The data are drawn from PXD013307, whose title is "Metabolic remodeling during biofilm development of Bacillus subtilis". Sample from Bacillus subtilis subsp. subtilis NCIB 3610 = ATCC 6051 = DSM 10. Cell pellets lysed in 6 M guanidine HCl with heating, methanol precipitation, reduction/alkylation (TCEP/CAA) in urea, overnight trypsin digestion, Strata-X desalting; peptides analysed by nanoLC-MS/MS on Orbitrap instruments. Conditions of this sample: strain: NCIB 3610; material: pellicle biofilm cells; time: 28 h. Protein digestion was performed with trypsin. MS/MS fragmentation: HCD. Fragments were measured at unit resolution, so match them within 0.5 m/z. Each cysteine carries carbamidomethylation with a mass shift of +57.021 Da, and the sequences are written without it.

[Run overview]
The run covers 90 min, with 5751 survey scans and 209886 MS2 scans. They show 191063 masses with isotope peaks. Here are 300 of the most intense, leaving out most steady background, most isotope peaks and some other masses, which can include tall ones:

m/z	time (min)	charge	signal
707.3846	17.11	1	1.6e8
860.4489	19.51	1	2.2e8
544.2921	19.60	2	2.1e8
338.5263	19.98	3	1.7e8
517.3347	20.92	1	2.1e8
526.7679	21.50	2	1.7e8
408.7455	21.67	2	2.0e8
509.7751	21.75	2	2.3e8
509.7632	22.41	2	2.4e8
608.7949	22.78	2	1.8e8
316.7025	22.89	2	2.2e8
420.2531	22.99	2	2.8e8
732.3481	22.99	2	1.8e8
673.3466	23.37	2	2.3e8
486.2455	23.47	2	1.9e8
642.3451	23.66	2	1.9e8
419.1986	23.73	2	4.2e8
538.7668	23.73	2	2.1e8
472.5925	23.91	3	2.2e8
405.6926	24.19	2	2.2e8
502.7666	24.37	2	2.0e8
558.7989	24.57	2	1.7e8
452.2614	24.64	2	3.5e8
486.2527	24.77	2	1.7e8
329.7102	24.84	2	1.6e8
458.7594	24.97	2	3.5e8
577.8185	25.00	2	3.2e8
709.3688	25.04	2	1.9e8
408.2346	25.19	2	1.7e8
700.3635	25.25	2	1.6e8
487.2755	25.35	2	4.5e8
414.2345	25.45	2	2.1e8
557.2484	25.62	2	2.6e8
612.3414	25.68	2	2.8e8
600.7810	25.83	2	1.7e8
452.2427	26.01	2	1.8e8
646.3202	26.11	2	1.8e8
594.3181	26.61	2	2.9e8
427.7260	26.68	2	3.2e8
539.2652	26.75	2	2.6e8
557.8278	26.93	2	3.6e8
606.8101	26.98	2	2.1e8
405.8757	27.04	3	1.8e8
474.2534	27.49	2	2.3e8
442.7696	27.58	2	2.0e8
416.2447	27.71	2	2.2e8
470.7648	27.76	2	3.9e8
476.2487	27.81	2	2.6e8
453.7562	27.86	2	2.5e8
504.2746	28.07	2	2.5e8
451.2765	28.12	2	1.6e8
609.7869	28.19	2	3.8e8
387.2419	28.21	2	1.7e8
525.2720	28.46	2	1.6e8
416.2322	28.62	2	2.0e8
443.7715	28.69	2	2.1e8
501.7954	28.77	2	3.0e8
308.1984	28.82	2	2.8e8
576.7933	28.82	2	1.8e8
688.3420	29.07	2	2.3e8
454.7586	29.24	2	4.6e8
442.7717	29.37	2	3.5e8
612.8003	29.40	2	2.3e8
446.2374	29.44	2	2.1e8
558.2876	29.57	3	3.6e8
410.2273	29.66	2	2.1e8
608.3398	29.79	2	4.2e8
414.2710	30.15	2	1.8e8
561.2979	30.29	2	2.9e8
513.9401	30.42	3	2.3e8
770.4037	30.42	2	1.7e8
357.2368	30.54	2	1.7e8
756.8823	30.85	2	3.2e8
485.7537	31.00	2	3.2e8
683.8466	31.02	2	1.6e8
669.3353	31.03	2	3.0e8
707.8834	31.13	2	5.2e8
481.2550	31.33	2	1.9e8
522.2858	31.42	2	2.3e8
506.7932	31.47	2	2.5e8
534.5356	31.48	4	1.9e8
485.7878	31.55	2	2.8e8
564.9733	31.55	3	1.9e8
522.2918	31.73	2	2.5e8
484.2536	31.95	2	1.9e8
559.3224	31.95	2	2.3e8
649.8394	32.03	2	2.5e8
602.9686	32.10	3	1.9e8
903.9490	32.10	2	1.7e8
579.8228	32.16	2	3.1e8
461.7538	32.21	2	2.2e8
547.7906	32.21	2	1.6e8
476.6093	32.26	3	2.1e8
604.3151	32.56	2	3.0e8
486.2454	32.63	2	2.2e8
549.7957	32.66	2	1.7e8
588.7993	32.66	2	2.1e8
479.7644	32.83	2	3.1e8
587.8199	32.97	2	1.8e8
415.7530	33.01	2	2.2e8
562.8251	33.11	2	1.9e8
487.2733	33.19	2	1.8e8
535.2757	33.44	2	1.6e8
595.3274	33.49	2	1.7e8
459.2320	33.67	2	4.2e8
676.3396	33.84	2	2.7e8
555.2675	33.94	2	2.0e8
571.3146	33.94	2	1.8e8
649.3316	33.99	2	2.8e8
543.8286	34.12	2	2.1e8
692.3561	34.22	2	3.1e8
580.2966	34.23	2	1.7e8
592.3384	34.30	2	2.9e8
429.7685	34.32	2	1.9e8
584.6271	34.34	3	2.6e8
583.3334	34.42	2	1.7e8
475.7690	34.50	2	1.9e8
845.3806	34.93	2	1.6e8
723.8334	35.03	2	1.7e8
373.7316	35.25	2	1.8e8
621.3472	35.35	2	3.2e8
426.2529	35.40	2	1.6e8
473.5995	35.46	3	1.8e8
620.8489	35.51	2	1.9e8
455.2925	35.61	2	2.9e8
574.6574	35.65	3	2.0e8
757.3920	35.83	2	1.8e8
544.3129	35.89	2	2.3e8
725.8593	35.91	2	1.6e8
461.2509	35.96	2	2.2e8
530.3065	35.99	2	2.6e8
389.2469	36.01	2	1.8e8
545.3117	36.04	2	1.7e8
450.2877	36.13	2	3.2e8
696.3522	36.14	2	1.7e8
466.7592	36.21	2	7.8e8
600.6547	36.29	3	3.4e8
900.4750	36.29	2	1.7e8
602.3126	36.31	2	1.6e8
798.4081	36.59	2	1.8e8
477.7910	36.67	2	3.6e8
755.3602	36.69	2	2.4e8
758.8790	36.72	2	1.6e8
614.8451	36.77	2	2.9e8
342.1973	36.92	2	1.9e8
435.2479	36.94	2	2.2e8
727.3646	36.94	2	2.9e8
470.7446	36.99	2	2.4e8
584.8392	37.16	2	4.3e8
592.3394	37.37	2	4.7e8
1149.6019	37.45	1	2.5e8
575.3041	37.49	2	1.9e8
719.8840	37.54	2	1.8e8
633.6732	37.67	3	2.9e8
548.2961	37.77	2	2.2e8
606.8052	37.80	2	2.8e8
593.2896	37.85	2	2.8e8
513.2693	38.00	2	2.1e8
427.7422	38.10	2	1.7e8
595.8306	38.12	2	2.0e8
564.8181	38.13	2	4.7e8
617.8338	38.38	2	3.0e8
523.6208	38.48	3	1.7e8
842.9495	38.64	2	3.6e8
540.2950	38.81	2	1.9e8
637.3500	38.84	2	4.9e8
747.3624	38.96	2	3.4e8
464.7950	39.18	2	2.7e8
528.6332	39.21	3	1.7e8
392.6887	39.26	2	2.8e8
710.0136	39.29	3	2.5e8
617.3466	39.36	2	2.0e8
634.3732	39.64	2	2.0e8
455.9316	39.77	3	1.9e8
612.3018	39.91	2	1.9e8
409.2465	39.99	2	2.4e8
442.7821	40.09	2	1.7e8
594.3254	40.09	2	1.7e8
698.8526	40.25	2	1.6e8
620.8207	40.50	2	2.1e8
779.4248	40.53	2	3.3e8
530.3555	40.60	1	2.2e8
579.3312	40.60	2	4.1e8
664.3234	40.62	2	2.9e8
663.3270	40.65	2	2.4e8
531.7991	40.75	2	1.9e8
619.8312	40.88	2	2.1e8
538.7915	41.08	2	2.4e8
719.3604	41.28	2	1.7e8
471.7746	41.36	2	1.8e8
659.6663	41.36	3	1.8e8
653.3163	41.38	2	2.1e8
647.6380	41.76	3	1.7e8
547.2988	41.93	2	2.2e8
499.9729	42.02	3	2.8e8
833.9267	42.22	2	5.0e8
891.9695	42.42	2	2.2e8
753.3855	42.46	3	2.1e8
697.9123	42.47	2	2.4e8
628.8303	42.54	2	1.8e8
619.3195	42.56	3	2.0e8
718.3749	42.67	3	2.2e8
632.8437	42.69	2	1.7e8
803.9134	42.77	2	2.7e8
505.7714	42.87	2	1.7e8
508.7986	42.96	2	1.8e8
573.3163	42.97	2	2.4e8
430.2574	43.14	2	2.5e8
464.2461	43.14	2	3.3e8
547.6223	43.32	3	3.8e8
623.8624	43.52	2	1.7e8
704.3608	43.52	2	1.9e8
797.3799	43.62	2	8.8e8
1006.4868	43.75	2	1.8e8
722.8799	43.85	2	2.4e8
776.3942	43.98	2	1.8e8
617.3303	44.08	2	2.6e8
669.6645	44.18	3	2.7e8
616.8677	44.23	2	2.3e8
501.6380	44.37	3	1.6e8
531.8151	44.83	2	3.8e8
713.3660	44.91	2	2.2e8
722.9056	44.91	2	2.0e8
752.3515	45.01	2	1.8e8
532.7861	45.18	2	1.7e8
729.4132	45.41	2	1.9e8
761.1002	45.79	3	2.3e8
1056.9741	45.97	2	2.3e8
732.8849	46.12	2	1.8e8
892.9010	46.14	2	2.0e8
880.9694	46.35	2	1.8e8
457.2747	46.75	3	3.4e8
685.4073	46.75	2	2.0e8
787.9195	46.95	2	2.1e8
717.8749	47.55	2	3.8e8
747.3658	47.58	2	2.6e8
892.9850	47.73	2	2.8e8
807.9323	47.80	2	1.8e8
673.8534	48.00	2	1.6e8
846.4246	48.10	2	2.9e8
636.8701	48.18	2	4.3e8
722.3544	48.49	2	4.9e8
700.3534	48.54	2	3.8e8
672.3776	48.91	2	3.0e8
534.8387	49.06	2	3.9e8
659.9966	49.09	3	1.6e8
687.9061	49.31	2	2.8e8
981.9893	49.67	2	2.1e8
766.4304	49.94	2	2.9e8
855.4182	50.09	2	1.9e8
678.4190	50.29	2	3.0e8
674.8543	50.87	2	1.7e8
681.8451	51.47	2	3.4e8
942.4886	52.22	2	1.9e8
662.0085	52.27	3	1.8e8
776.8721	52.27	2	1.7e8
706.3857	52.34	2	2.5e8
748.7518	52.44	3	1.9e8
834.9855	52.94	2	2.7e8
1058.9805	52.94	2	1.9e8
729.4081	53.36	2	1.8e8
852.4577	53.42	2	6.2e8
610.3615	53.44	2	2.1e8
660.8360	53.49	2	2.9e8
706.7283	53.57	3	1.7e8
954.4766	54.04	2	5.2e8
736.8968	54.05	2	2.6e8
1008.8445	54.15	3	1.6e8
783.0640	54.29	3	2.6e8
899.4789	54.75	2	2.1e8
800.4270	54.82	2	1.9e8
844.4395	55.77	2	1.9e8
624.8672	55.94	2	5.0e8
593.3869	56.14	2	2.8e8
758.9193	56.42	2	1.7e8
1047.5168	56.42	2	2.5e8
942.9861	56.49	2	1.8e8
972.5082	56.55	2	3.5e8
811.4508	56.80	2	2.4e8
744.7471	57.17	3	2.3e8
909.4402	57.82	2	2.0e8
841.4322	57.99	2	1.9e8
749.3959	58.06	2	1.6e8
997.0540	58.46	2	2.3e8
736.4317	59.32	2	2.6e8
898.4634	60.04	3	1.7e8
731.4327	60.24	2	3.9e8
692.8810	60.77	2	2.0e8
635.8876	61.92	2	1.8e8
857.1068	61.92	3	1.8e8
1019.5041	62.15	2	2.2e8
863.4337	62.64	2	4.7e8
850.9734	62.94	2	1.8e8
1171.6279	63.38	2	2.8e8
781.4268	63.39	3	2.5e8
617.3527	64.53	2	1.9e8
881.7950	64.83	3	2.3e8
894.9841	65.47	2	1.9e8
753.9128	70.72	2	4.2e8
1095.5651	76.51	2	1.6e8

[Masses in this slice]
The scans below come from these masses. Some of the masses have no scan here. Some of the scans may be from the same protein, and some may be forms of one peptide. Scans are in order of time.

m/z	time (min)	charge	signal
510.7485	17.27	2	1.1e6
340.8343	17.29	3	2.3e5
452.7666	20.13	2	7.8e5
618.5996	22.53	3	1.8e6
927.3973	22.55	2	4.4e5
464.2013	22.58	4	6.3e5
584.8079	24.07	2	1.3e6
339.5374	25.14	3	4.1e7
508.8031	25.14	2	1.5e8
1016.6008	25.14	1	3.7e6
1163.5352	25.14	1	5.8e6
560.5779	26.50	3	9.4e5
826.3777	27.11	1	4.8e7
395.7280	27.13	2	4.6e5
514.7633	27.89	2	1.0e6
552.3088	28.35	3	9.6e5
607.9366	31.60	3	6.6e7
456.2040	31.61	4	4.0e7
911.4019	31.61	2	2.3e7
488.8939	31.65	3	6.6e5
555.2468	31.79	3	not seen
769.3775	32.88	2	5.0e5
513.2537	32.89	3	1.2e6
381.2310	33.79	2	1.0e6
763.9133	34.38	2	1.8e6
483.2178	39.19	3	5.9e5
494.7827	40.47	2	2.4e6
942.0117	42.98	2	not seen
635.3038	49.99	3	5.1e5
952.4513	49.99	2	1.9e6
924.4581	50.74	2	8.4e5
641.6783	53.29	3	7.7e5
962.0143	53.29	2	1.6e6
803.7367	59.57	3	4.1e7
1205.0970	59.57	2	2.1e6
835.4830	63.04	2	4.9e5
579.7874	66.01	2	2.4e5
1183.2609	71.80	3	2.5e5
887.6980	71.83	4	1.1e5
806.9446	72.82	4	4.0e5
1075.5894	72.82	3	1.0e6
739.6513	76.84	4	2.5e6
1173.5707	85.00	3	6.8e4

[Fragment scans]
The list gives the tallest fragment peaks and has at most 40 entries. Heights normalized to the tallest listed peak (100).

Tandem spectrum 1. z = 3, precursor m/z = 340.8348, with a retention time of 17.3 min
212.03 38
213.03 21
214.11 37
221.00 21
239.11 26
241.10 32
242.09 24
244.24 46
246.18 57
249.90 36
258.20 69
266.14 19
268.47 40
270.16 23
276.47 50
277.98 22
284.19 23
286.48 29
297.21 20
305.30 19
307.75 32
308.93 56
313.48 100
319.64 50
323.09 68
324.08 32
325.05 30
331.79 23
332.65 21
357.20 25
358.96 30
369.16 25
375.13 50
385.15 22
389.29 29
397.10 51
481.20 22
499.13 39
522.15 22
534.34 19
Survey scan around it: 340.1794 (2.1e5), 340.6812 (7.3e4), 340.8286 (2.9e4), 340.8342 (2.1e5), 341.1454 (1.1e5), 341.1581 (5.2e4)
Matches:
1) GRVEGM[Oxidation]EAR - 0.95
Protein: Elongation factor G (fusA, P80868)
Assignments:
mz,ion
214.11,b2
246.18,y2
357.20,y3-H2O
375.13,y3
481.20,b5-H2O
522.15,y4

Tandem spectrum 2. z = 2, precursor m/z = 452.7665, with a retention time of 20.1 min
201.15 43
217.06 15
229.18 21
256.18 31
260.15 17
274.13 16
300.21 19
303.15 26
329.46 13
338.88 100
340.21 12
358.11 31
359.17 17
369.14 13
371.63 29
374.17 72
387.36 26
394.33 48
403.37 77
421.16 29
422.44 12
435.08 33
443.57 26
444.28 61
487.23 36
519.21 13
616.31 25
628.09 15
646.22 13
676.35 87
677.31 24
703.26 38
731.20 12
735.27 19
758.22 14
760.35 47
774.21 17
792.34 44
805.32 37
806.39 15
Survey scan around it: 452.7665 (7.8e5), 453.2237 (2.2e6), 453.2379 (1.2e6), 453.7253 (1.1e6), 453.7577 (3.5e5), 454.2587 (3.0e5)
Matches:
1) VEGK[Butyryl]FVR - 0.80
2) none of these - 0.20
Protein: Elongation factor G (fusA, P80868), if the peptide is right
Assignments:
mz,ion
201.15,a2
229.18,b2
256.18,y2-H2O
274.13,y2
338.88,y5(2+)
403.37,y6(2+)
421.16,y3
443.57,p-H2O(2+)
676.35,y5
677.31,y5+i
805.32,y6
806.39,y6+i

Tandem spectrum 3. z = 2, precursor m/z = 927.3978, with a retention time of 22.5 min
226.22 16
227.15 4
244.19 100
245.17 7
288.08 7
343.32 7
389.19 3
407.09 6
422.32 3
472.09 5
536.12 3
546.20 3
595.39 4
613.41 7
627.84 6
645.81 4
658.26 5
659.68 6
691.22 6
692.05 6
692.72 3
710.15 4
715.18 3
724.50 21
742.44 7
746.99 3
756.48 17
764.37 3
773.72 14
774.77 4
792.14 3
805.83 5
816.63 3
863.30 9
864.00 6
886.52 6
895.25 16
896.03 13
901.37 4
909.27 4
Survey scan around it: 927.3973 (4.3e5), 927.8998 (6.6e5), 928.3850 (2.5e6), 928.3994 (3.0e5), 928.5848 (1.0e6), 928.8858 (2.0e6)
Matches:
1) GTFTM[Oxidation]HM[Oxidation]DHYEEVPK - 0.99
Protein: Elongation factor G (fusA, P80868)
Assignments:
mz,ion
226.22,y2-H2O
244.19,y2
288.08,b3-H2O
343.32,y3
389.19,b4-H2O
407.09,b4
472.09,y4
536.12,b5-H2O
691.22,b6
724.50,y11(2+)
756.48,b12(2+)
764.37,y6
901.37,y7

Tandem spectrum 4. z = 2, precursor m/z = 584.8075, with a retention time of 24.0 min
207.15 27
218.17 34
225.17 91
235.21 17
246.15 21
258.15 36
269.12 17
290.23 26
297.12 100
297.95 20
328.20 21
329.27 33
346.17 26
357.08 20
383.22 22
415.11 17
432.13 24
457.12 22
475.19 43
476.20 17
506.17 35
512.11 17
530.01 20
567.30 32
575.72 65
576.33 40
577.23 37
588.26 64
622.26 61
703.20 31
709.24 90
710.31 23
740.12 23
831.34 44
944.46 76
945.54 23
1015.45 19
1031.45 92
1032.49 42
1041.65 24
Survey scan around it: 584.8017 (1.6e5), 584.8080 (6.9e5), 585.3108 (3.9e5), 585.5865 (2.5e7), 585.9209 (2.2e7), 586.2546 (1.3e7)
Matches:
1) HSLQDLTAQR - 0.99
Protein: Glycogen biosynthesis protein GlgD (glgD, P39124)
Assignments:
mz,ion
207.15,b2-H2O
357.08,y3-NH3
457.12,y4-H2O
475.19,y4
476.20,y4+i
575.72,p-H2O(2+)
588.26,y5
703.20,y6
831.34,y7
944.46,y8
945.54,y8+i
1031.45,y9
1032.49,y9+i

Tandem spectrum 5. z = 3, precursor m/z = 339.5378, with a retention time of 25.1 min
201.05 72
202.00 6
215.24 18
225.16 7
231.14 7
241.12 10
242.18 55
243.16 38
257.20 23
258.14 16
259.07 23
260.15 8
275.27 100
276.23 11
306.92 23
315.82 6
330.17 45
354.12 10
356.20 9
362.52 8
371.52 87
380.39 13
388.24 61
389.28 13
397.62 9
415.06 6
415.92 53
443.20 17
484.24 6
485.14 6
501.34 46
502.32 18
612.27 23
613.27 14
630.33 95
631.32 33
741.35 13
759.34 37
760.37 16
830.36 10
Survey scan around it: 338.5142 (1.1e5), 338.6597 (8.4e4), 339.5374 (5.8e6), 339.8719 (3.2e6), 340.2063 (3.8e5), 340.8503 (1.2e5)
Matches:
1) SVAEEIIKK - 0.99
Protein: Elongation factor G (fusA, P80868)
Assignments:
mz,ion
257.20,y2-H2O
259.07,b5(2+)
275.27,y2
315.82,y5(2+)
371.52,b7(2+)
380.39,y6(2+)
388.24,y3
389.28,y3+i
415.92,y7(2+)
484.24,y4-NH3
501.34,y4
502.32,y4+i
630.33,y5
631.32,y5+i
759.34,y6
760.37,y6+i
830.36,y7

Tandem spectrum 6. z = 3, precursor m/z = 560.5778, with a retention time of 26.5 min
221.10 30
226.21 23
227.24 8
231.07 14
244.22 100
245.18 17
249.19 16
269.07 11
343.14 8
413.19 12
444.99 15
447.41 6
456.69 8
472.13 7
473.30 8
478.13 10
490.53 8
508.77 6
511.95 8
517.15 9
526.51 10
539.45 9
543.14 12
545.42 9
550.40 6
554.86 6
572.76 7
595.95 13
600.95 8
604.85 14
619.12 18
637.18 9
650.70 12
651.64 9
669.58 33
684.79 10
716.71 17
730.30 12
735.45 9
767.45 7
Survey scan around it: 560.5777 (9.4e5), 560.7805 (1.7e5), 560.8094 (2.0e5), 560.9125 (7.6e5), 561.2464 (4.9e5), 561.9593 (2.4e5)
Compared with scan 3, this peptide measures about 174.07 Da lighter. The peaks in common include scan 3's y2 and y3. Moved by the same mass, divided by the ion's charge: that scan's b6 to 517.15 (b4 here), b12(2+) to 669.58 (b10(2+) here).
Matches:
1) FTMHM[Oxidation]DHYEEVPK - 0.95
Protein: Elongation factor G (fusA, P80868)
Assignments:
mz,ion
221.10,a2
226.21,y2-H2O
231.07,b2-H2O
244.22,y2
249.19,b2
343.14,y3
478.13,y11(3+)
508.77,y8(2+)
517.15,b4
554.86,p-H2O(3+)
595.95,b9-H2O(2+)
604.85,b9(2+)
650.70,y10(2+)
669.58,b10(2+)
716.71,y11(2+)

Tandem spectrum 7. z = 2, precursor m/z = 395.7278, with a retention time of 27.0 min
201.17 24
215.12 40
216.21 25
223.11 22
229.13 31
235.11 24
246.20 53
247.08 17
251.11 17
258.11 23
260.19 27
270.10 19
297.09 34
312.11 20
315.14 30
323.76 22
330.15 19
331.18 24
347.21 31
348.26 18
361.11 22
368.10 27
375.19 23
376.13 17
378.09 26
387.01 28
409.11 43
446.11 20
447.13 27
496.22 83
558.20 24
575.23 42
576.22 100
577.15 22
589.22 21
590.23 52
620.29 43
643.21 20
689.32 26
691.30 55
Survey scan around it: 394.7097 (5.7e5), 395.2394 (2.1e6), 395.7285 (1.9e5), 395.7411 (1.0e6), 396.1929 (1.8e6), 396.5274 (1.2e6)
Matches:
1) VAASMALK - 0.60
2) none of these - 0.40
Protein: Elongation factor G (fusA, P80868), if the peptide is right
Assignments:
mz,ion
260.19,y2
331.18,y3
387.01,p-H2O(2+)
620.29,y6
691.30,y7

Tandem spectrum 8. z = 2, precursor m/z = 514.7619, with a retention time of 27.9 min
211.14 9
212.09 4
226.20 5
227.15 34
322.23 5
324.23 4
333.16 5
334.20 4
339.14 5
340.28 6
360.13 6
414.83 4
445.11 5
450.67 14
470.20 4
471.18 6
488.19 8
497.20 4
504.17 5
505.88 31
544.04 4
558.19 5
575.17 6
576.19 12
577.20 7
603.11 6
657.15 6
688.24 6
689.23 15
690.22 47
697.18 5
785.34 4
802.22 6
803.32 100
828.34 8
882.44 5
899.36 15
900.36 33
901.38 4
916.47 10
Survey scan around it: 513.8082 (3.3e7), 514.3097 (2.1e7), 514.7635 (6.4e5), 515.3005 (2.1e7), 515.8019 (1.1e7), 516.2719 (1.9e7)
Matches:
1) SLMDHLGAGK - 0.60
2) none of these - 0.40
Protein: Glycogen biosynthesis protein GlgD (glgD, P39124), if the peptide is right
Assignments:
mz,ion
414.83,y8(2+)
505.88,p-H2O(2+)
828.34,y8
882.44,b9

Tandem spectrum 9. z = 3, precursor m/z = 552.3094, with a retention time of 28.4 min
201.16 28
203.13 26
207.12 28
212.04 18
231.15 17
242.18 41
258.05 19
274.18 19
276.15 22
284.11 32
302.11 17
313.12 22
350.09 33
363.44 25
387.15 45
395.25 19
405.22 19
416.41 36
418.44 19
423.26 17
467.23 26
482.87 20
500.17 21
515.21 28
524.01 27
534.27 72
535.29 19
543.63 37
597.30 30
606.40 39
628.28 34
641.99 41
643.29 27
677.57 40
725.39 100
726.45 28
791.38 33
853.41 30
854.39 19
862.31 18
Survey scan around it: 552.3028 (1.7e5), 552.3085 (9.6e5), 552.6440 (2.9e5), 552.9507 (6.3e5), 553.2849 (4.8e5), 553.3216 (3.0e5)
Matches:
1) ATEAAGTAEQPLVLRK - 0.99
Protein: Glycogen biosynthesis protein GlgD (glgD, P39124)
Assignments:
mz,ion
258.05,y4(2+)
482.87,y8-H2O(2+)
515.21,y4
597.30,y11-H2O(2+)
606.40,y11(2+)
628.28,y5
641.99,y12(2+)
677.57,y13(2+)
725.39,y6
726.45,y6+i
853.41,y7
854.39,y7+i

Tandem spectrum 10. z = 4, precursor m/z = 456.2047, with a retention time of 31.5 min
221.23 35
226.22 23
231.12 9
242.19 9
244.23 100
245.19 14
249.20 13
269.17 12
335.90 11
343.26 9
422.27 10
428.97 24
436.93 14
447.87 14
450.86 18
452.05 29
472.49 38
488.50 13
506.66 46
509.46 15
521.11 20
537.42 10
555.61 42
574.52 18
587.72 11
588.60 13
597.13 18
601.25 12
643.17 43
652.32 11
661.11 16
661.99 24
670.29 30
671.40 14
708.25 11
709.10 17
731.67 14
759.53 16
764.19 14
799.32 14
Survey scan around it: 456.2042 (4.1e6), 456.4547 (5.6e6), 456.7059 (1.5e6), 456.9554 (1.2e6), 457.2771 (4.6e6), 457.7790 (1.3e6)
Relative to scan 3, the neutral mass is about 31.99 Da lighter. The peaks in common include scan 3's y2, y3 and y4. Shifted by that mass, divided by the ion's charge: scan 3's y11(2+) to 708.25.
Matches:
1) GTFTMHMDHYEEVPK - 0.99
Protein: Elongation factor G (fusA, P80868)
Assignments:
mz,ion
226.22,y2-H2O
244.23,y2
343.26,y3
472.49,y4
506.66,y12(3+)
555.61,y13(3+)
574.52,y9(2+)
601.25,y5
643.17,y10(2+)
708.25,y11(2+)

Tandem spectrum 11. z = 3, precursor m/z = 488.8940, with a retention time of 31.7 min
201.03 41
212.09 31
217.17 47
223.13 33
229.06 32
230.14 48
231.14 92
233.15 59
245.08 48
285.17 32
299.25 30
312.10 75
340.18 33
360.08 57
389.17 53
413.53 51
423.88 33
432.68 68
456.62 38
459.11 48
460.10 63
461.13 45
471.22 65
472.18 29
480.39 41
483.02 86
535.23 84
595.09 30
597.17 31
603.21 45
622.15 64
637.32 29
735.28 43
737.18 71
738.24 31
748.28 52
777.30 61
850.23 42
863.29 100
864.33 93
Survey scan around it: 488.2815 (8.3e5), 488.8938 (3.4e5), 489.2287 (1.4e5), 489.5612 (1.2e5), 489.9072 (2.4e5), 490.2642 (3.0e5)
Matches:
1) QFSDHLDYFHR - 0.99
Protein: Glycogen biosynthesis protein GlgD (glgD, P39124)
Assignments:
mz,ion
312.10,y2
459.11,y3
460.10,b4-H2O
483.02,p-H2O(3+)
595.09,y9(2+)
622.15,y4
637.32,b10-NH3(2+)
737.18,y5
738.24,y5+i
850.23,y6

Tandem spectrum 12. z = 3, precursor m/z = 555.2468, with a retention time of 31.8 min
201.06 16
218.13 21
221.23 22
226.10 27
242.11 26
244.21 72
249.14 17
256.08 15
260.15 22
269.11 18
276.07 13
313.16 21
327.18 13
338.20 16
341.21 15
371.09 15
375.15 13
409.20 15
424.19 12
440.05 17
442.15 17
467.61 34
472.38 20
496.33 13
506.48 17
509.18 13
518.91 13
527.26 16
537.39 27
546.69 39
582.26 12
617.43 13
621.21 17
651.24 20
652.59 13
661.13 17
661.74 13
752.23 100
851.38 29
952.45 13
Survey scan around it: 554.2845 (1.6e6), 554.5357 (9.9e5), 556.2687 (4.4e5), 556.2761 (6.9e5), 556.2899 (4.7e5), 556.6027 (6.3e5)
Matches:
1) FTMHMDHYEEVPK - 0.40
2) none of these - 0.60
Protein: Elongation factor G (fusA, P80868), if the peptide is right
Assignments:
mz,ion
221.23,a2
226.10,y2-H2O
244.21,y2
249.14,b2
472.38,y4
509.18,y8(2+)
661.74,b10(2+)

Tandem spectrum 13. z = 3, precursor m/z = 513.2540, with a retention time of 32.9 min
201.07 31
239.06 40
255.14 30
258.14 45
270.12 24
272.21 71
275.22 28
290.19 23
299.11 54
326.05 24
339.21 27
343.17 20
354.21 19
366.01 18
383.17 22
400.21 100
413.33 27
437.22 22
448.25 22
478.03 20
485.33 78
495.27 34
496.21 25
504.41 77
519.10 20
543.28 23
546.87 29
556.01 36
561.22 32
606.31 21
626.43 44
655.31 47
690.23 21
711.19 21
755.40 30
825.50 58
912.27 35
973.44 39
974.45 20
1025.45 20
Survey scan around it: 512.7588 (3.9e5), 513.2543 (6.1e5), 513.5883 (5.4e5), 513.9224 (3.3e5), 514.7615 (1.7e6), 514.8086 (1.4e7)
Matches:
1) YYTHSMELIQPR - 0.99
Protein: Glycogen biosynthesis protein GlgD (glgD, P39124)
Assignments:
mz,ion
255.14,y2-NH3
272.21,y2
299.11,a2
383.17,y3-NH3 or b6-H2O(2+)
400.21,y3
495.27,y4-H2O
504.41,b8-H2O(2+)
546.87,y9-H2O(2+)
556.01,y9(2+)
606.31,y10(2+)
626.43,y5
755.40,y6
912.27,b7
973.44,y8
974.45,y8+i
1025.45,b8

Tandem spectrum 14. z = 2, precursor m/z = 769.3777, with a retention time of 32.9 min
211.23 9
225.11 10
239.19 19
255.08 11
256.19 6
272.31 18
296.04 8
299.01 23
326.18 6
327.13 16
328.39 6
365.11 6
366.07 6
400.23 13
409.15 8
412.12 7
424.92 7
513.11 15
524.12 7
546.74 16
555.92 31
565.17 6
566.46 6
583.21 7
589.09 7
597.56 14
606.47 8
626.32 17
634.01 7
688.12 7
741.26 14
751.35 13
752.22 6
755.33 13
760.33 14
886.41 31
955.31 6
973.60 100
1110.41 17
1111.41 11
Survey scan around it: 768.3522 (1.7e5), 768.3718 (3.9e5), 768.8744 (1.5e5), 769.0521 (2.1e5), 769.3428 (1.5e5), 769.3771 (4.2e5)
Same neutral mass as scan 13, in a different charge state and at about the same time. Recurring here: that scan's y2, y3, y5, y6, y8, y9(2+) and y10(2+).
Matches:
1) YYTHSMELIQPR - 0.99
Protein: Glycogen biosynthesis protein GlgD (glgD, P39124)
Assignments:
mz,ion
255.08,y2-NH3
272.31,y2
299.01,a2
327.13,b2
400.23,y3
513.11,y4
546.74,y9-H2O(2+)
555.92,y9(2+)
565.17,b4
606.47,y10(2+)
626.32,y5
688.12,y11(2+)
755.33,y6
760.33,p-H2O(2+)
886.41,y7
955.31,y8-H2O
973.60,y8
1110.41,y9
1111.41,y9+i

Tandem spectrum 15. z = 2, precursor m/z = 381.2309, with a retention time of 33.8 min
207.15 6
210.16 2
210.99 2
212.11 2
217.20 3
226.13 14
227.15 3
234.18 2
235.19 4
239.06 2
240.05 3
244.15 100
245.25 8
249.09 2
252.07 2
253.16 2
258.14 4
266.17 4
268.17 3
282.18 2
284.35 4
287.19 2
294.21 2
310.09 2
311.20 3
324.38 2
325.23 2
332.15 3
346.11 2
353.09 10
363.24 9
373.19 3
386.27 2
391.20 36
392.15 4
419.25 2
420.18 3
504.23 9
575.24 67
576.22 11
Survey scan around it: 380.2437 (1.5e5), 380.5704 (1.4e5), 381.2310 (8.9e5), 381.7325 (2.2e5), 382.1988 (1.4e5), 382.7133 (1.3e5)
Matches:
1) SVAIFPK - 0.95
Protein: Glycogen biosynthesis protein GlgD (glgD, P39124)
Assignments:
mz,ion
226.13,y2-H2O
240.05,b3-H2O
244.15,y2
258.14,b3
353.09,b4-H2O
373.19,y3-H2O
391.20,y3
392.15,y3+i
504.23,y4
575.24,y5
576.22,y5+i

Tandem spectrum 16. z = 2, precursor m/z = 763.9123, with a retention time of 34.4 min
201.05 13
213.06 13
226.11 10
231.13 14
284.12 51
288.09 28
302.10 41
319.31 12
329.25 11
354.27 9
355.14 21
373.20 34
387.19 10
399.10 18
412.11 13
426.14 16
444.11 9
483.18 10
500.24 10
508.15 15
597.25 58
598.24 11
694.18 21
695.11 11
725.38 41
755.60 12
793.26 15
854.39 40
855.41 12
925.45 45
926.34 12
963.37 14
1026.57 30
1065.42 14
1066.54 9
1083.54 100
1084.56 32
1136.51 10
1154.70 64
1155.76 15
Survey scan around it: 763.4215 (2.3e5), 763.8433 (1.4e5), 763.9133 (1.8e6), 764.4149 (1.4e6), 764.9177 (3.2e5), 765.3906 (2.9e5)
Relative to scan 9, the neutral mass is about 128.10 Da lighter. Moved by the same mass: that scan's y4 to 387.19 (y3 here), y5 to 500.24 (y4 here), y6 to 597.25 (y5 here), y7 to 725.38 (y6 here).
Matches:
1) ATEAAGTAEQPLVLR - 0.98
Protein: Glycogen biosynthesis protein GlgD (glgD, P39124)
Assignments:
mz,ion
284.12,b3-H2O
288.09,y2
302.10,b3
355.14,b4-H2O
373.20,b4
387.19,y3
426.14,b5-H2O
444.11,b5
483.18,b6-H2O
500.24,y4
597.25,y5
598.24,y5+i
725.38,y6
854.39,y7
855.41,y7+i
925.45,y8
926.34,y8+i
1026.57,y9
1083.54,y10
1084.56,y10+i
1136.51,y11-H2O
1154.70,y11
1155.76,y11+i

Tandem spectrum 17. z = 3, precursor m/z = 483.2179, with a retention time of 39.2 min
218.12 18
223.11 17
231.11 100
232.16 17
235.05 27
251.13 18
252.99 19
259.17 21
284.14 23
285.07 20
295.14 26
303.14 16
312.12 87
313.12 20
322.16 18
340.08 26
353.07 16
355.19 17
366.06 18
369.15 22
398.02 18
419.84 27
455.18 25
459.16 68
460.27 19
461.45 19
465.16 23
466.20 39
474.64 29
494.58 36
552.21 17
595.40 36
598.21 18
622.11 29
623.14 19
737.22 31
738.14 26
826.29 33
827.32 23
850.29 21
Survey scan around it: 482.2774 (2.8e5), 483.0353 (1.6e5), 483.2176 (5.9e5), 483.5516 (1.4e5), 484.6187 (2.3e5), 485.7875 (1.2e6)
Relative to scan 11, the neutral mass is about 17.03 Da lighter. The peaks in common include that scan's y2, y3, y4, y5, y6 and y9(2+).
Matches:
1) [Gln->pyro-Glu]-QFSDHLDYFHR - 0.99
Protein: Glycogen biosynthesis protein GlgD (glgD, P39124)
Assignments:
mz,ion
231.11,a2
259.17,b2
312.12,y2
369.15,y5(2+)
459.16,y3
460.27,y3+i
494.58,y7(2+)
552.21,y8(2+)
595.40,y9(2+)
598.21,b5
622.11,y4
737.22,y5
826.29,b7
850.29,y6

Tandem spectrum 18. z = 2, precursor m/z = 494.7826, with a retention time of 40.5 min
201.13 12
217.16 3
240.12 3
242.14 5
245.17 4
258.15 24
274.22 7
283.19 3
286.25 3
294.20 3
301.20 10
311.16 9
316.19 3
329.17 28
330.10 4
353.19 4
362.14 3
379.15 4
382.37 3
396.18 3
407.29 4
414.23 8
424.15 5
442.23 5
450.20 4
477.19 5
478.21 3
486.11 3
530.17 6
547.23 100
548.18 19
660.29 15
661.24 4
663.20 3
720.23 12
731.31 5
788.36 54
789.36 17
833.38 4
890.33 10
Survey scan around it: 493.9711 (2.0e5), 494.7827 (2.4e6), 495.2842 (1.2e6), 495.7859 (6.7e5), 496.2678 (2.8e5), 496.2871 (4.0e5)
Matches:
1) SLGAIPFAGR - 0.99
Protein: Glycogen biosynthesis protein GlgD (glgD, P39124)
Assignments:
mz,ion
201.13,b2
240.12,b3-H2O
258.15,b3
274.22,y5(2+)
301.20,a4
311.16,b4-H2O
329.17,b4
414.23,a5
424.15,b5-H2O
442.23,b5
450.20,y4
530.17,y5-NH3
547.23,y5
548.18,y5+i
660.29,y6
661.24,y6+i
731.31,y7
788.36,y8
789.36,y8+i

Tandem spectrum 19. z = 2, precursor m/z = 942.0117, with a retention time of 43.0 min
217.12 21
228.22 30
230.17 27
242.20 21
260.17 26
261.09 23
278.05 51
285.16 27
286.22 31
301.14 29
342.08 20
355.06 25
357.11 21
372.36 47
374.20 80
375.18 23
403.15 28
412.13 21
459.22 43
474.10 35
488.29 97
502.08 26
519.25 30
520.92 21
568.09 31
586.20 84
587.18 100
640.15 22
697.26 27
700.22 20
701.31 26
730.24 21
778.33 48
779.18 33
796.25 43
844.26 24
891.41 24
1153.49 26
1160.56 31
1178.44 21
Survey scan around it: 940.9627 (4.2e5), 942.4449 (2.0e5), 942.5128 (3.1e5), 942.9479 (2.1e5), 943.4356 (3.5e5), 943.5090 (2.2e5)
Matches:
1) NAVSK[Butyryl]CNPVLLEPIMK - 0.85
2) none of these - 0.15
Protein: Elongation factor G (fusA, P80868)
Assignments:
mz,ion
260.17,y2-H2O
278.05,y2
285.16,b3
355.06,b4-NH3
372.36,b4
488.29,y4
730.24,b6 or y6
844.26,b7
1153.49,b10 or y10

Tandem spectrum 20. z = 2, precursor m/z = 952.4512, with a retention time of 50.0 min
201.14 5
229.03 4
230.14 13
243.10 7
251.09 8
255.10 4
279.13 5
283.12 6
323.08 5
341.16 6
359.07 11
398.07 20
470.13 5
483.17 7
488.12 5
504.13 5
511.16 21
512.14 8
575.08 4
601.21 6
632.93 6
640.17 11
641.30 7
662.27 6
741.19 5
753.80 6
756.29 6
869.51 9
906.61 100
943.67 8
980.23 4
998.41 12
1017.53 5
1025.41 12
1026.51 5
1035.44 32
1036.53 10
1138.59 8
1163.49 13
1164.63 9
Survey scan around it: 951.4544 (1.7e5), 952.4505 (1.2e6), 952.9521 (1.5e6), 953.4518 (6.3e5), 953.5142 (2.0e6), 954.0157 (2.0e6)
Matches:
1) MFNNQMLGVIDETTYK - 0.90
Protein: Glycogen biosynthesis protein GlgD (glgD, P39124)
Assignments:
mz,ion
251.09,a2
279.13,b2
641.30,y5
756.29,y6
869.51,y7
1017.53,b9-H2O
1025.41,y9
1026.51,y9+i
1035.44,b9
1036.53,b9+i
1138.59,y10

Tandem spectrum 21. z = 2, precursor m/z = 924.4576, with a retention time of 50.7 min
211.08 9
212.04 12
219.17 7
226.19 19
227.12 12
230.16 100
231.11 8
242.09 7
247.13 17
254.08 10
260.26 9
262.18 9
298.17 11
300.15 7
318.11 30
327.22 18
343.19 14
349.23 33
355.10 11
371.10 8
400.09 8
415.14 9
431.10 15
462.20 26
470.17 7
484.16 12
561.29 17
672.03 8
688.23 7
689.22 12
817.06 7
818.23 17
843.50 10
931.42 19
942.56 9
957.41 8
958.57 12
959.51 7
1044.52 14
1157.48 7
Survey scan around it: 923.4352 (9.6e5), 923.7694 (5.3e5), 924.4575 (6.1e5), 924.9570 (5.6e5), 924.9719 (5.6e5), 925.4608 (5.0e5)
Matches:
1) TQIGEDCLLEQVISDK - 0.99
Protein: Glycogen biosynthesis protein GlgD (glgD, P39124)
Assignments:
mz,ion
212.04,b2-H2O
230.16,b2
262.18,y2
343.19,b3
349.23,y3
400.09,b4
462.20,y4
561.29,y5
689.22,y6
818.23,y7
931.42,y8
1044.52,y9

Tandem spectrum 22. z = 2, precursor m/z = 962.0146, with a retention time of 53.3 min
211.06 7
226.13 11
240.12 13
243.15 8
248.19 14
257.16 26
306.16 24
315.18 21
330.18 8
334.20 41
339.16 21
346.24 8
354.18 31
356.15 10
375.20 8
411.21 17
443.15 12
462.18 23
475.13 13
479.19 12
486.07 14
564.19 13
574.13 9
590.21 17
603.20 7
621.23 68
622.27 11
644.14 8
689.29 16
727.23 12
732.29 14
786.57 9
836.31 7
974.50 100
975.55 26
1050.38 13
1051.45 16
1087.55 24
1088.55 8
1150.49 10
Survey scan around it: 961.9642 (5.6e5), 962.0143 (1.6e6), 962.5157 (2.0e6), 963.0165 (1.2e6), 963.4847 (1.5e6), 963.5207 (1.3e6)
Matches:
1) FWQQVFLPQQPIYTK - 0.99
Protein: Glycogen biosynthesis protein GlgD (glgD, P39124)
Assignments:
mz,ion
248.19,y2
306.16,a2
334.20,b2
411.21,y3
462.18,b3
590.21,b4
603.20,y5-H2O
621.23,y5
622.27,y5+i
689.29,b5
732.29,y6-NH3
786.57,y13-H2O(2+)
836.31,b6
974.50,y8
975.55,y8+i
1087.55,y9
1088.55,y9+i

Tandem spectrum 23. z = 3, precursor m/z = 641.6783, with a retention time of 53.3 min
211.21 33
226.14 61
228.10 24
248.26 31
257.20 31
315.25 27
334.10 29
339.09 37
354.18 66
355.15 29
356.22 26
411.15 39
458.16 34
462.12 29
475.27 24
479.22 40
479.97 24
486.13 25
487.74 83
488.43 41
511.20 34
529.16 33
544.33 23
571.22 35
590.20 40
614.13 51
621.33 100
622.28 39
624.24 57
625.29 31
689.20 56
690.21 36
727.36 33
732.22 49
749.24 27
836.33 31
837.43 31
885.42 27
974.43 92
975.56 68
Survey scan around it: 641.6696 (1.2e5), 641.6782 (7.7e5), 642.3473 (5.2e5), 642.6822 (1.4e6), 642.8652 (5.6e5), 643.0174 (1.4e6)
Same neutral mass as scan 22, in a different charge state and at about the same time. Recurring here: that scan's b3, b4, b5, b6, y2, y3, y5 and y8.
Matches:
1) FWQQVFLPQQPIYTK - 0.99
Protein: Glycogen biosynthesis protein GlgD (glgD, P39124)
Assignments:
mz,ion
248.26,y2
334.10,b2
411.15,y3
462.12,b3
475.27,b7(2+)
487.74,y8(2+)
544.33,y9(2+)
590.20,b4
621.33,y5
622.28,y5+i
689.20,b5
749.24,y6
836.33,b6
974.43,y8
975.56,y8+i

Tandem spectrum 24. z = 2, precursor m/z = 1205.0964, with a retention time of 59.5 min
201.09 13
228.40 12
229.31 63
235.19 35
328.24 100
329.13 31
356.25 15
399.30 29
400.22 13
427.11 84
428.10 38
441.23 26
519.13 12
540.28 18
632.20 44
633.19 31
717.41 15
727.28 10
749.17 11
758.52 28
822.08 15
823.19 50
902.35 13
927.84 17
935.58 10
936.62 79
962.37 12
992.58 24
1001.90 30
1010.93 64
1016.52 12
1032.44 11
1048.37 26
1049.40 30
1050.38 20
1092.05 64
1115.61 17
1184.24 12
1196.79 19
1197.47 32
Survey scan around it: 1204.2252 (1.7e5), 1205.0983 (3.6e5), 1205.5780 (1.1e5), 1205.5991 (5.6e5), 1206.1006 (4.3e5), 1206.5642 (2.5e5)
Matches:
1) VEVVIPEEYMGDIMGDITSRR - 0.90
Protein: Elongation factor G (fusA, P80868)
Assignments:
mz,ion
201.09,a2
229.31,b2
328.24,b3
399.30,a4
427.11,b4
519.13,y4
540.28,b5
632.20,y5
935.58,y8 or y16(2+)
1032.44,y18-H2O(2+)
1048.37,y9

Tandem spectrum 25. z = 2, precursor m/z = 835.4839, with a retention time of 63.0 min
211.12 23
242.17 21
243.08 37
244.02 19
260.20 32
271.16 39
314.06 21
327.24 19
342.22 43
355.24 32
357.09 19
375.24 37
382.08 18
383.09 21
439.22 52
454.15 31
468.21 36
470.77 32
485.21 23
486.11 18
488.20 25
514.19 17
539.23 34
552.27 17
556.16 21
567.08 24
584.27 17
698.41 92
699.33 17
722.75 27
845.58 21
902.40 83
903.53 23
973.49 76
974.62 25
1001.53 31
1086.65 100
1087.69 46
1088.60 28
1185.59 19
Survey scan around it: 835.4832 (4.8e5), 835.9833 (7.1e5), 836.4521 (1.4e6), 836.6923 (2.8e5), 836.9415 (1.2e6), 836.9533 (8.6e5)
Matches:
1) ALENGVLAGFPLIDIK - 0.99
Protein: Elongation factor G (fusA, P80868)
Assignments:
mz,ion
242.17,y2-H2O
260.20,y2
314.06,b3
375.24,y3
468.21,b5-NH3
485.21,b5
488.20,y4
584.27,b6
698.41,y6
699.33,y6+i
845.58,y7
902.40,y8
903.53,y8+i
973.49,y9
974.62,y9+i
1086.65,y10
1087.69,y10+i
1185.59,y11

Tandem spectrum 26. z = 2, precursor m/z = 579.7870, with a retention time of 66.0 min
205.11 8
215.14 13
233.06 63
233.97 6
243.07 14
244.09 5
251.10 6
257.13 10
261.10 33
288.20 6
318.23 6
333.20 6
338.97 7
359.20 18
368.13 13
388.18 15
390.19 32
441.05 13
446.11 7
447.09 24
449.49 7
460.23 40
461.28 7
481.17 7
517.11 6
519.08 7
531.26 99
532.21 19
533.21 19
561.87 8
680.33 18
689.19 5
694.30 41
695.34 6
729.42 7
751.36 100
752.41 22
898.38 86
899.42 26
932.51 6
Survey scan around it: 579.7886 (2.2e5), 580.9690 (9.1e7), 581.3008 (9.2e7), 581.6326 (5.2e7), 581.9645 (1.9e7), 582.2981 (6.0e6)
Matches:
1) EMFGYATALR - 0.99
Protein: Elongation factor G (fusA, P80868)
Assignments:
mz,ion
233.06,a2
243.07,b2-H2O
257.13,y5-H2O(2+)
261.10,b2
288.20,y2
359.20,y3
390.19,b3-H2O
447.09,b4-H2O
460.23,y4
461.28,y4+i
531.26,y5
532.21,y5+i
694.30,y6
695.34,y6+i
751.36,y7
752.41,y7+i
898.38,y8
899.42,y8+i

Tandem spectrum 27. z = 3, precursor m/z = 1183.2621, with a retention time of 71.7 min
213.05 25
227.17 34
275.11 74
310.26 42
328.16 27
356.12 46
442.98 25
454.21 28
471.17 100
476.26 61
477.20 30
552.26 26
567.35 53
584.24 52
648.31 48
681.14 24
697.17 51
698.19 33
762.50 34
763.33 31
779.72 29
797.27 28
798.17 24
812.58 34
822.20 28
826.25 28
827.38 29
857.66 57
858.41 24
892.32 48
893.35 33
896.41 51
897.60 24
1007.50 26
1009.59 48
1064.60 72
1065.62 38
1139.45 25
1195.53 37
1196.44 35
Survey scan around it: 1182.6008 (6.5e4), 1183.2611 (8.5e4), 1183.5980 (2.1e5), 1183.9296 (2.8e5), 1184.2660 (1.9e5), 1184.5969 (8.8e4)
Matches:
1) CNPVLLEPIMKVEVVIPEEYMGDIMGDITSR - 0.99
Protein: Elongation factor G (fusA, P80868)
Assignments:
mz,ion
275.11,b2
454.21,b4-NH3
471.17,b4
476.26,y4
584.24,b5
648.31,y6
762.50,b13(2+)
826.25,b7
857.66,y15(2+)
892.32,y8
893.35,y8+i
1007.50,y9
1064.60,y10
1065.62,y10+i
1195.53,y11
1196.44,y11+i

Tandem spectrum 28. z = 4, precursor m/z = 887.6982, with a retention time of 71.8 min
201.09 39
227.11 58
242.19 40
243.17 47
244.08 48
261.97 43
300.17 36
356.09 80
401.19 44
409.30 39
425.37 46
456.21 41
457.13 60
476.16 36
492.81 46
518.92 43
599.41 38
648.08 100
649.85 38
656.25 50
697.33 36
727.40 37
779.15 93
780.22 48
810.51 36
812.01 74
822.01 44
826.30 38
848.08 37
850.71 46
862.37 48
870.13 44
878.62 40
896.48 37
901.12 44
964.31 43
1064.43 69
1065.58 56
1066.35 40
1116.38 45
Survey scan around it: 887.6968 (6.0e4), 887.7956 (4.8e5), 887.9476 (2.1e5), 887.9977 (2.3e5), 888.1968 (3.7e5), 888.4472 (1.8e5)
The same neutral mass as scan 27, in a different charge state and at about the same time. Recurring here: scan 27's b7, y4, y6 and y10.
Matches:
1) CNPVLLEPIMKVEVVIPEEYMGDIMGDITSR - 0.90
Protein: Elongation factor G (fusA, P80868)
Assignments:
mz,ion
261.97,y2
476.16,y4
648.08,y6
697.33,b6
779.15,y7
780.22,y7+i
812.01,b14(2+)
826.30,b7
1064.43,y10
1065.58,y10+i

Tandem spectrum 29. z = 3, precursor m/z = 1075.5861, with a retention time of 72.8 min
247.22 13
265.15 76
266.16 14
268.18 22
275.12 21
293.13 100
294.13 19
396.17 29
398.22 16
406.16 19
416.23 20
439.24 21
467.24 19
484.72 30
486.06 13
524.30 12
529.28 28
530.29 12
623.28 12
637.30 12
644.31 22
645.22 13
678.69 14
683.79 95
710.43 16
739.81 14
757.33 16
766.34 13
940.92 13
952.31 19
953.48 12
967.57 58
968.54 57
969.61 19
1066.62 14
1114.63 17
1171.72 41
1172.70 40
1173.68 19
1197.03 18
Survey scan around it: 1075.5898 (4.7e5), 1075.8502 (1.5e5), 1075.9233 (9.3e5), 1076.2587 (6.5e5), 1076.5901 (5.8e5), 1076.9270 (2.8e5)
Matches:
1) EYIPAVQAGLEDALENGVLAGFPLIDIK[Butyryl]AK - 0.30
2) EYIPAVQAGLEDALENGVLAGFPLIDIKAK[Butyryl] - 0.05
3) none of these - 0.65
Protein: Elongation factor G (fusA, P80868), if the peptide is right
Assignments (top candidate):
mz,ion
265.15,a2 or y4(2+)
275.12,b2-H2O
293.13,b2
398.22,y3-H2O
406.16,b3
416.23,y3
529.28,y4
530.29,y4+i
644.31,y5
757.33,y6
766.34,y21(3+)
967.57,y8
1114.63,y9
1171.72,y10

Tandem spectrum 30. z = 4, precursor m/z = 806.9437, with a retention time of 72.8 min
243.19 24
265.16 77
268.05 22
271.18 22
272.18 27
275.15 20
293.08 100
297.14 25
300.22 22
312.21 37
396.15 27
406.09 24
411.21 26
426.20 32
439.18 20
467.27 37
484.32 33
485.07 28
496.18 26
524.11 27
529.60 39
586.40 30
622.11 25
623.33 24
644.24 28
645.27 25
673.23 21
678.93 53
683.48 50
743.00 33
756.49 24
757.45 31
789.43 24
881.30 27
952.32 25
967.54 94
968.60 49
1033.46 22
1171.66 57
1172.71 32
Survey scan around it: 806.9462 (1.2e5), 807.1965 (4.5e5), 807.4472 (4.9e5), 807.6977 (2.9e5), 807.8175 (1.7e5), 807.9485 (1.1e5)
Matches:
1) EYIPAVQAGLEDALENGVLAGFPLIDIK[Butyryl]AK - 0.35
2) none of these - 0.65
Protein: Elongation factor G (fusA, P80868), if the peptide is right
Assignments:
mz,ion
265.16,a2
275.15,b2-H2O
293.08,b2
406.09,b3
484.32,y8(2+)
529.60,y4
586.40,y10(2+) or b11(2+)
622.11,y11(2+)
644.24,y5
673.23,b6
756.49,y14(2+)
757.45,y6
967.54,y8
968.60,y8+i
1171.66,y10 or b11

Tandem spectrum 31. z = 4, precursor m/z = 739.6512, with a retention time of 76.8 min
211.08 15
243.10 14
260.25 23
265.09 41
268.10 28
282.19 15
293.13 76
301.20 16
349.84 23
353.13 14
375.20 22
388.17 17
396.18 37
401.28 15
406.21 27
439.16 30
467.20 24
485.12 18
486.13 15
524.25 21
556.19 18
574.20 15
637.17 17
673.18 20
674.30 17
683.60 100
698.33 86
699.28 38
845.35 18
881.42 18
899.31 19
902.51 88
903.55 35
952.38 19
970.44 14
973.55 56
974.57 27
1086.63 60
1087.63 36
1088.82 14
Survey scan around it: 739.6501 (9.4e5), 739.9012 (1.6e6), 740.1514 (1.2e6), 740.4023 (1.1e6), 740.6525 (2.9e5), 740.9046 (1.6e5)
Against scan 25, this peptide measures about 1285.62 Da heavier. Recurring here: that scan's y2, y3, y6, y7, y8, y9 and y10.
Matches:
1) EYIPAVQAGLEDALENGVLAGFPLIDIK - 0.90
Protein: Elongation factor G (fusA, P80868)
Assignments:
mz,ion
243.10,y2-NH3
260.25,y2
265.09,a2
293.13,b2
301.20,y5(2+)
349.84,y6(2+)
375.20,y3
388.17,b3-H2O
401.28,b7(2+)
406.21,b3
485.12,b4-H2O
556.19,b5-H2O
574.20,b5
698.33,y6
699.28,y6+i
845.35,y7
902.51,y8
903.55,y8+i
973.55,y9
974.57,y9+i
1086.63,y10
1087.63,y10+i

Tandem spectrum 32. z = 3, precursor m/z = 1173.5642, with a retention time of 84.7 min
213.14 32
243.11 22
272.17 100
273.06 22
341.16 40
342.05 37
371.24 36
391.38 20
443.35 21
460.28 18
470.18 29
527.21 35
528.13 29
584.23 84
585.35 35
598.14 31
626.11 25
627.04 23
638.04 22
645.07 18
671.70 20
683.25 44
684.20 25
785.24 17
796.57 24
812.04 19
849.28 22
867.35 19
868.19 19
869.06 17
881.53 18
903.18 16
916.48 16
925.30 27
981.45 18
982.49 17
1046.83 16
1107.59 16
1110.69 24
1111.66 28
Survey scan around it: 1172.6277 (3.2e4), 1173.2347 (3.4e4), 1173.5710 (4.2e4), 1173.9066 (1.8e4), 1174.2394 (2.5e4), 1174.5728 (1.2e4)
Matches:
1) GQFGHVWIEFEPNEEGAGFEFEN[Deamidated]AIVGGVVPR - 0.20
2) GQFGHVWIEFEPN[Deamidated]EEGAGFEFENAIVGGVVPR - 0.15
3) GQ[Deamidated]FGHVWIEFEPNEEGAGFEFENAIVGGVVPR - 0.05
4) none of these - 0.60
Protein: Elongation factor G (fusA, P80868), if the peptide is right
Assignments (top candidate):
mz,ion
272.17,y2
371.24,y3
470.18,y4
527.21,y5 or b5
584.23,y6
585.35,y6+i
626.11,b6
683.25,y7
684.20,y7+i
796.57,y8 or y15(2+)
867.35,y9
925.30,b8
1046.83,y20(2+)
1111.66,y11

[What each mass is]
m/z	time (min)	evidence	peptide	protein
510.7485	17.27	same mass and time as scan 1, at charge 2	GRVEGM[Oxidation]EAR	fusA
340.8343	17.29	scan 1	GRVEGM[Oxidation]EAR	fusA
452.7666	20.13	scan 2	VEGK[Butyryl]FVR (uncertain)	fusA, if the peptide is right
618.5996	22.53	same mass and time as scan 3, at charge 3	GTFTM[Oxidation]HM[Oxidation]DHYEEVPK	fusA
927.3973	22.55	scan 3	GTFTM[Oxidation]HM[Oxidation]DHYEEVPK	fusA
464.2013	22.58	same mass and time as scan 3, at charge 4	GTFTM[Oxidation]HM[Oxidation]DHYEEVPK	fusA
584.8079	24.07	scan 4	HSLQDLTAQR	glgD
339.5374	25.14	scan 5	SVAEEIIKK	fusA
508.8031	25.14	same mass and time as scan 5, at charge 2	SVAEEIIKK	fusA
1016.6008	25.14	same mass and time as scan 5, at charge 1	SVAEEIIKK	fusA
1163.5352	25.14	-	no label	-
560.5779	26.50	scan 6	FTMHM[Oxidation]DHYEEVPK	fusA
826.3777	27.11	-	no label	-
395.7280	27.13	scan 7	VAASMALK (uncertain)	fusA, if the peptide is right
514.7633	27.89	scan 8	SLMDHLGAGK (uncertain)	glgD, if the peptide is right
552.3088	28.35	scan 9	ATEAAGTAEQPLVLRK	glgD
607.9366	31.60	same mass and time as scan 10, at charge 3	GTFTMHMDHYEEVPK	fusA
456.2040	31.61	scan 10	GTFTMHMDHYEEVPK	fusA
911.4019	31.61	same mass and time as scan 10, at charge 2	GTFTMHMDHYEEVPK	fusA
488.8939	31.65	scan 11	QFSDHLDYFHR	glgD
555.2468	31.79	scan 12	FTMHMDHYEEVPK (only a guess)	fusA, if the peptide is right
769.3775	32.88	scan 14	YYTHSMELIQPR	glgD
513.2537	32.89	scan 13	YYTHSMELIQPR	glgD
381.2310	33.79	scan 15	SVAIFPK	glgD
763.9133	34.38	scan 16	ATEAAGTAEQPLVLR	glgD
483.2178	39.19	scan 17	[Gln->pyro-Glu]-QFSDHLDYFHR	glgD
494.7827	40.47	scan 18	SLGAIPFAGR	glgD
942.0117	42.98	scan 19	NAVSK[Butyryl]CNPVLLEPIMK	fusA
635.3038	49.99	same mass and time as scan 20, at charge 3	MFNNQMLGVIDETTYK	glgD
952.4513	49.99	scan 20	MFNNQMLGVIDETTYK	glgD
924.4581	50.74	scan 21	TQIGEDCLLEQVISDK	glgD
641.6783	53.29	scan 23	FWQQVFLPQQPIYTK	glgD
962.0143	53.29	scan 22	FWQQVFLPQQPIYTK	glgD
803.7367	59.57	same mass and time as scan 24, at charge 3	VEVVIPEEYMGDIMGDITSRR	fusA
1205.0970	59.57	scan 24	VEVVIPEEYMGDIMGDITSRR	fusA
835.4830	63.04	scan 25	ALENGVLAGFPLIDIK	fusA
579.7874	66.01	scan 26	EMFGYATALR	fusA
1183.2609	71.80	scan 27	CNPVLLEPIMKVEVVIPEEYMGDIMGDITSR	fusA
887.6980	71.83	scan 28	CNPVLLEPIMKVEVVIPEEYMGDIMGDITSR	fusA
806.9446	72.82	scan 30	EYIPAVQAGLEDALENGVLAGFPLIDIK[Butyryl]AK (only a guess)	fusA, if the peptide is right
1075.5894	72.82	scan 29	EYIPAVQAGLEDALENGVLAGFPLIDIK[Butyryl]AK (only a guess)	fusA, if the peptide is right
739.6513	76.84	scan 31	EYIPAVQAGLEDALENGVLAGFPLIDIK	fusA
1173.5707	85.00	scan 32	GQFGHVWIEFEPNEEGAGFEFEN[Deamidated]AIVGGVVPR (only a guess)	fusA, if the peptide is right

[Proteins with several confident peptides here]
- Scans 1, 3, 5, 6, 10, 19, 24, 25, 26, 27, 28 and 31: 10 peptides of Elongation factor G (fusA, P80868). These scans cover residues 535-562, 590-635, 649-658 and 665-688 of its 692 residues. Scans 2, 7, 12, 29, 30 and 32 may belong here too.
- Scans 4, 9, 11, 13, 14, 15, 16, 17, 18, 20, 21, 22 and 23: 10 peptides of Glycogen biosynthesis protein GlgD (glgD, P39124). These scans cover residues 1-36, 54-60, 105-115, 214-240, 296-311 and 318-333 of its 343 residues. Scan 8 may belong here too.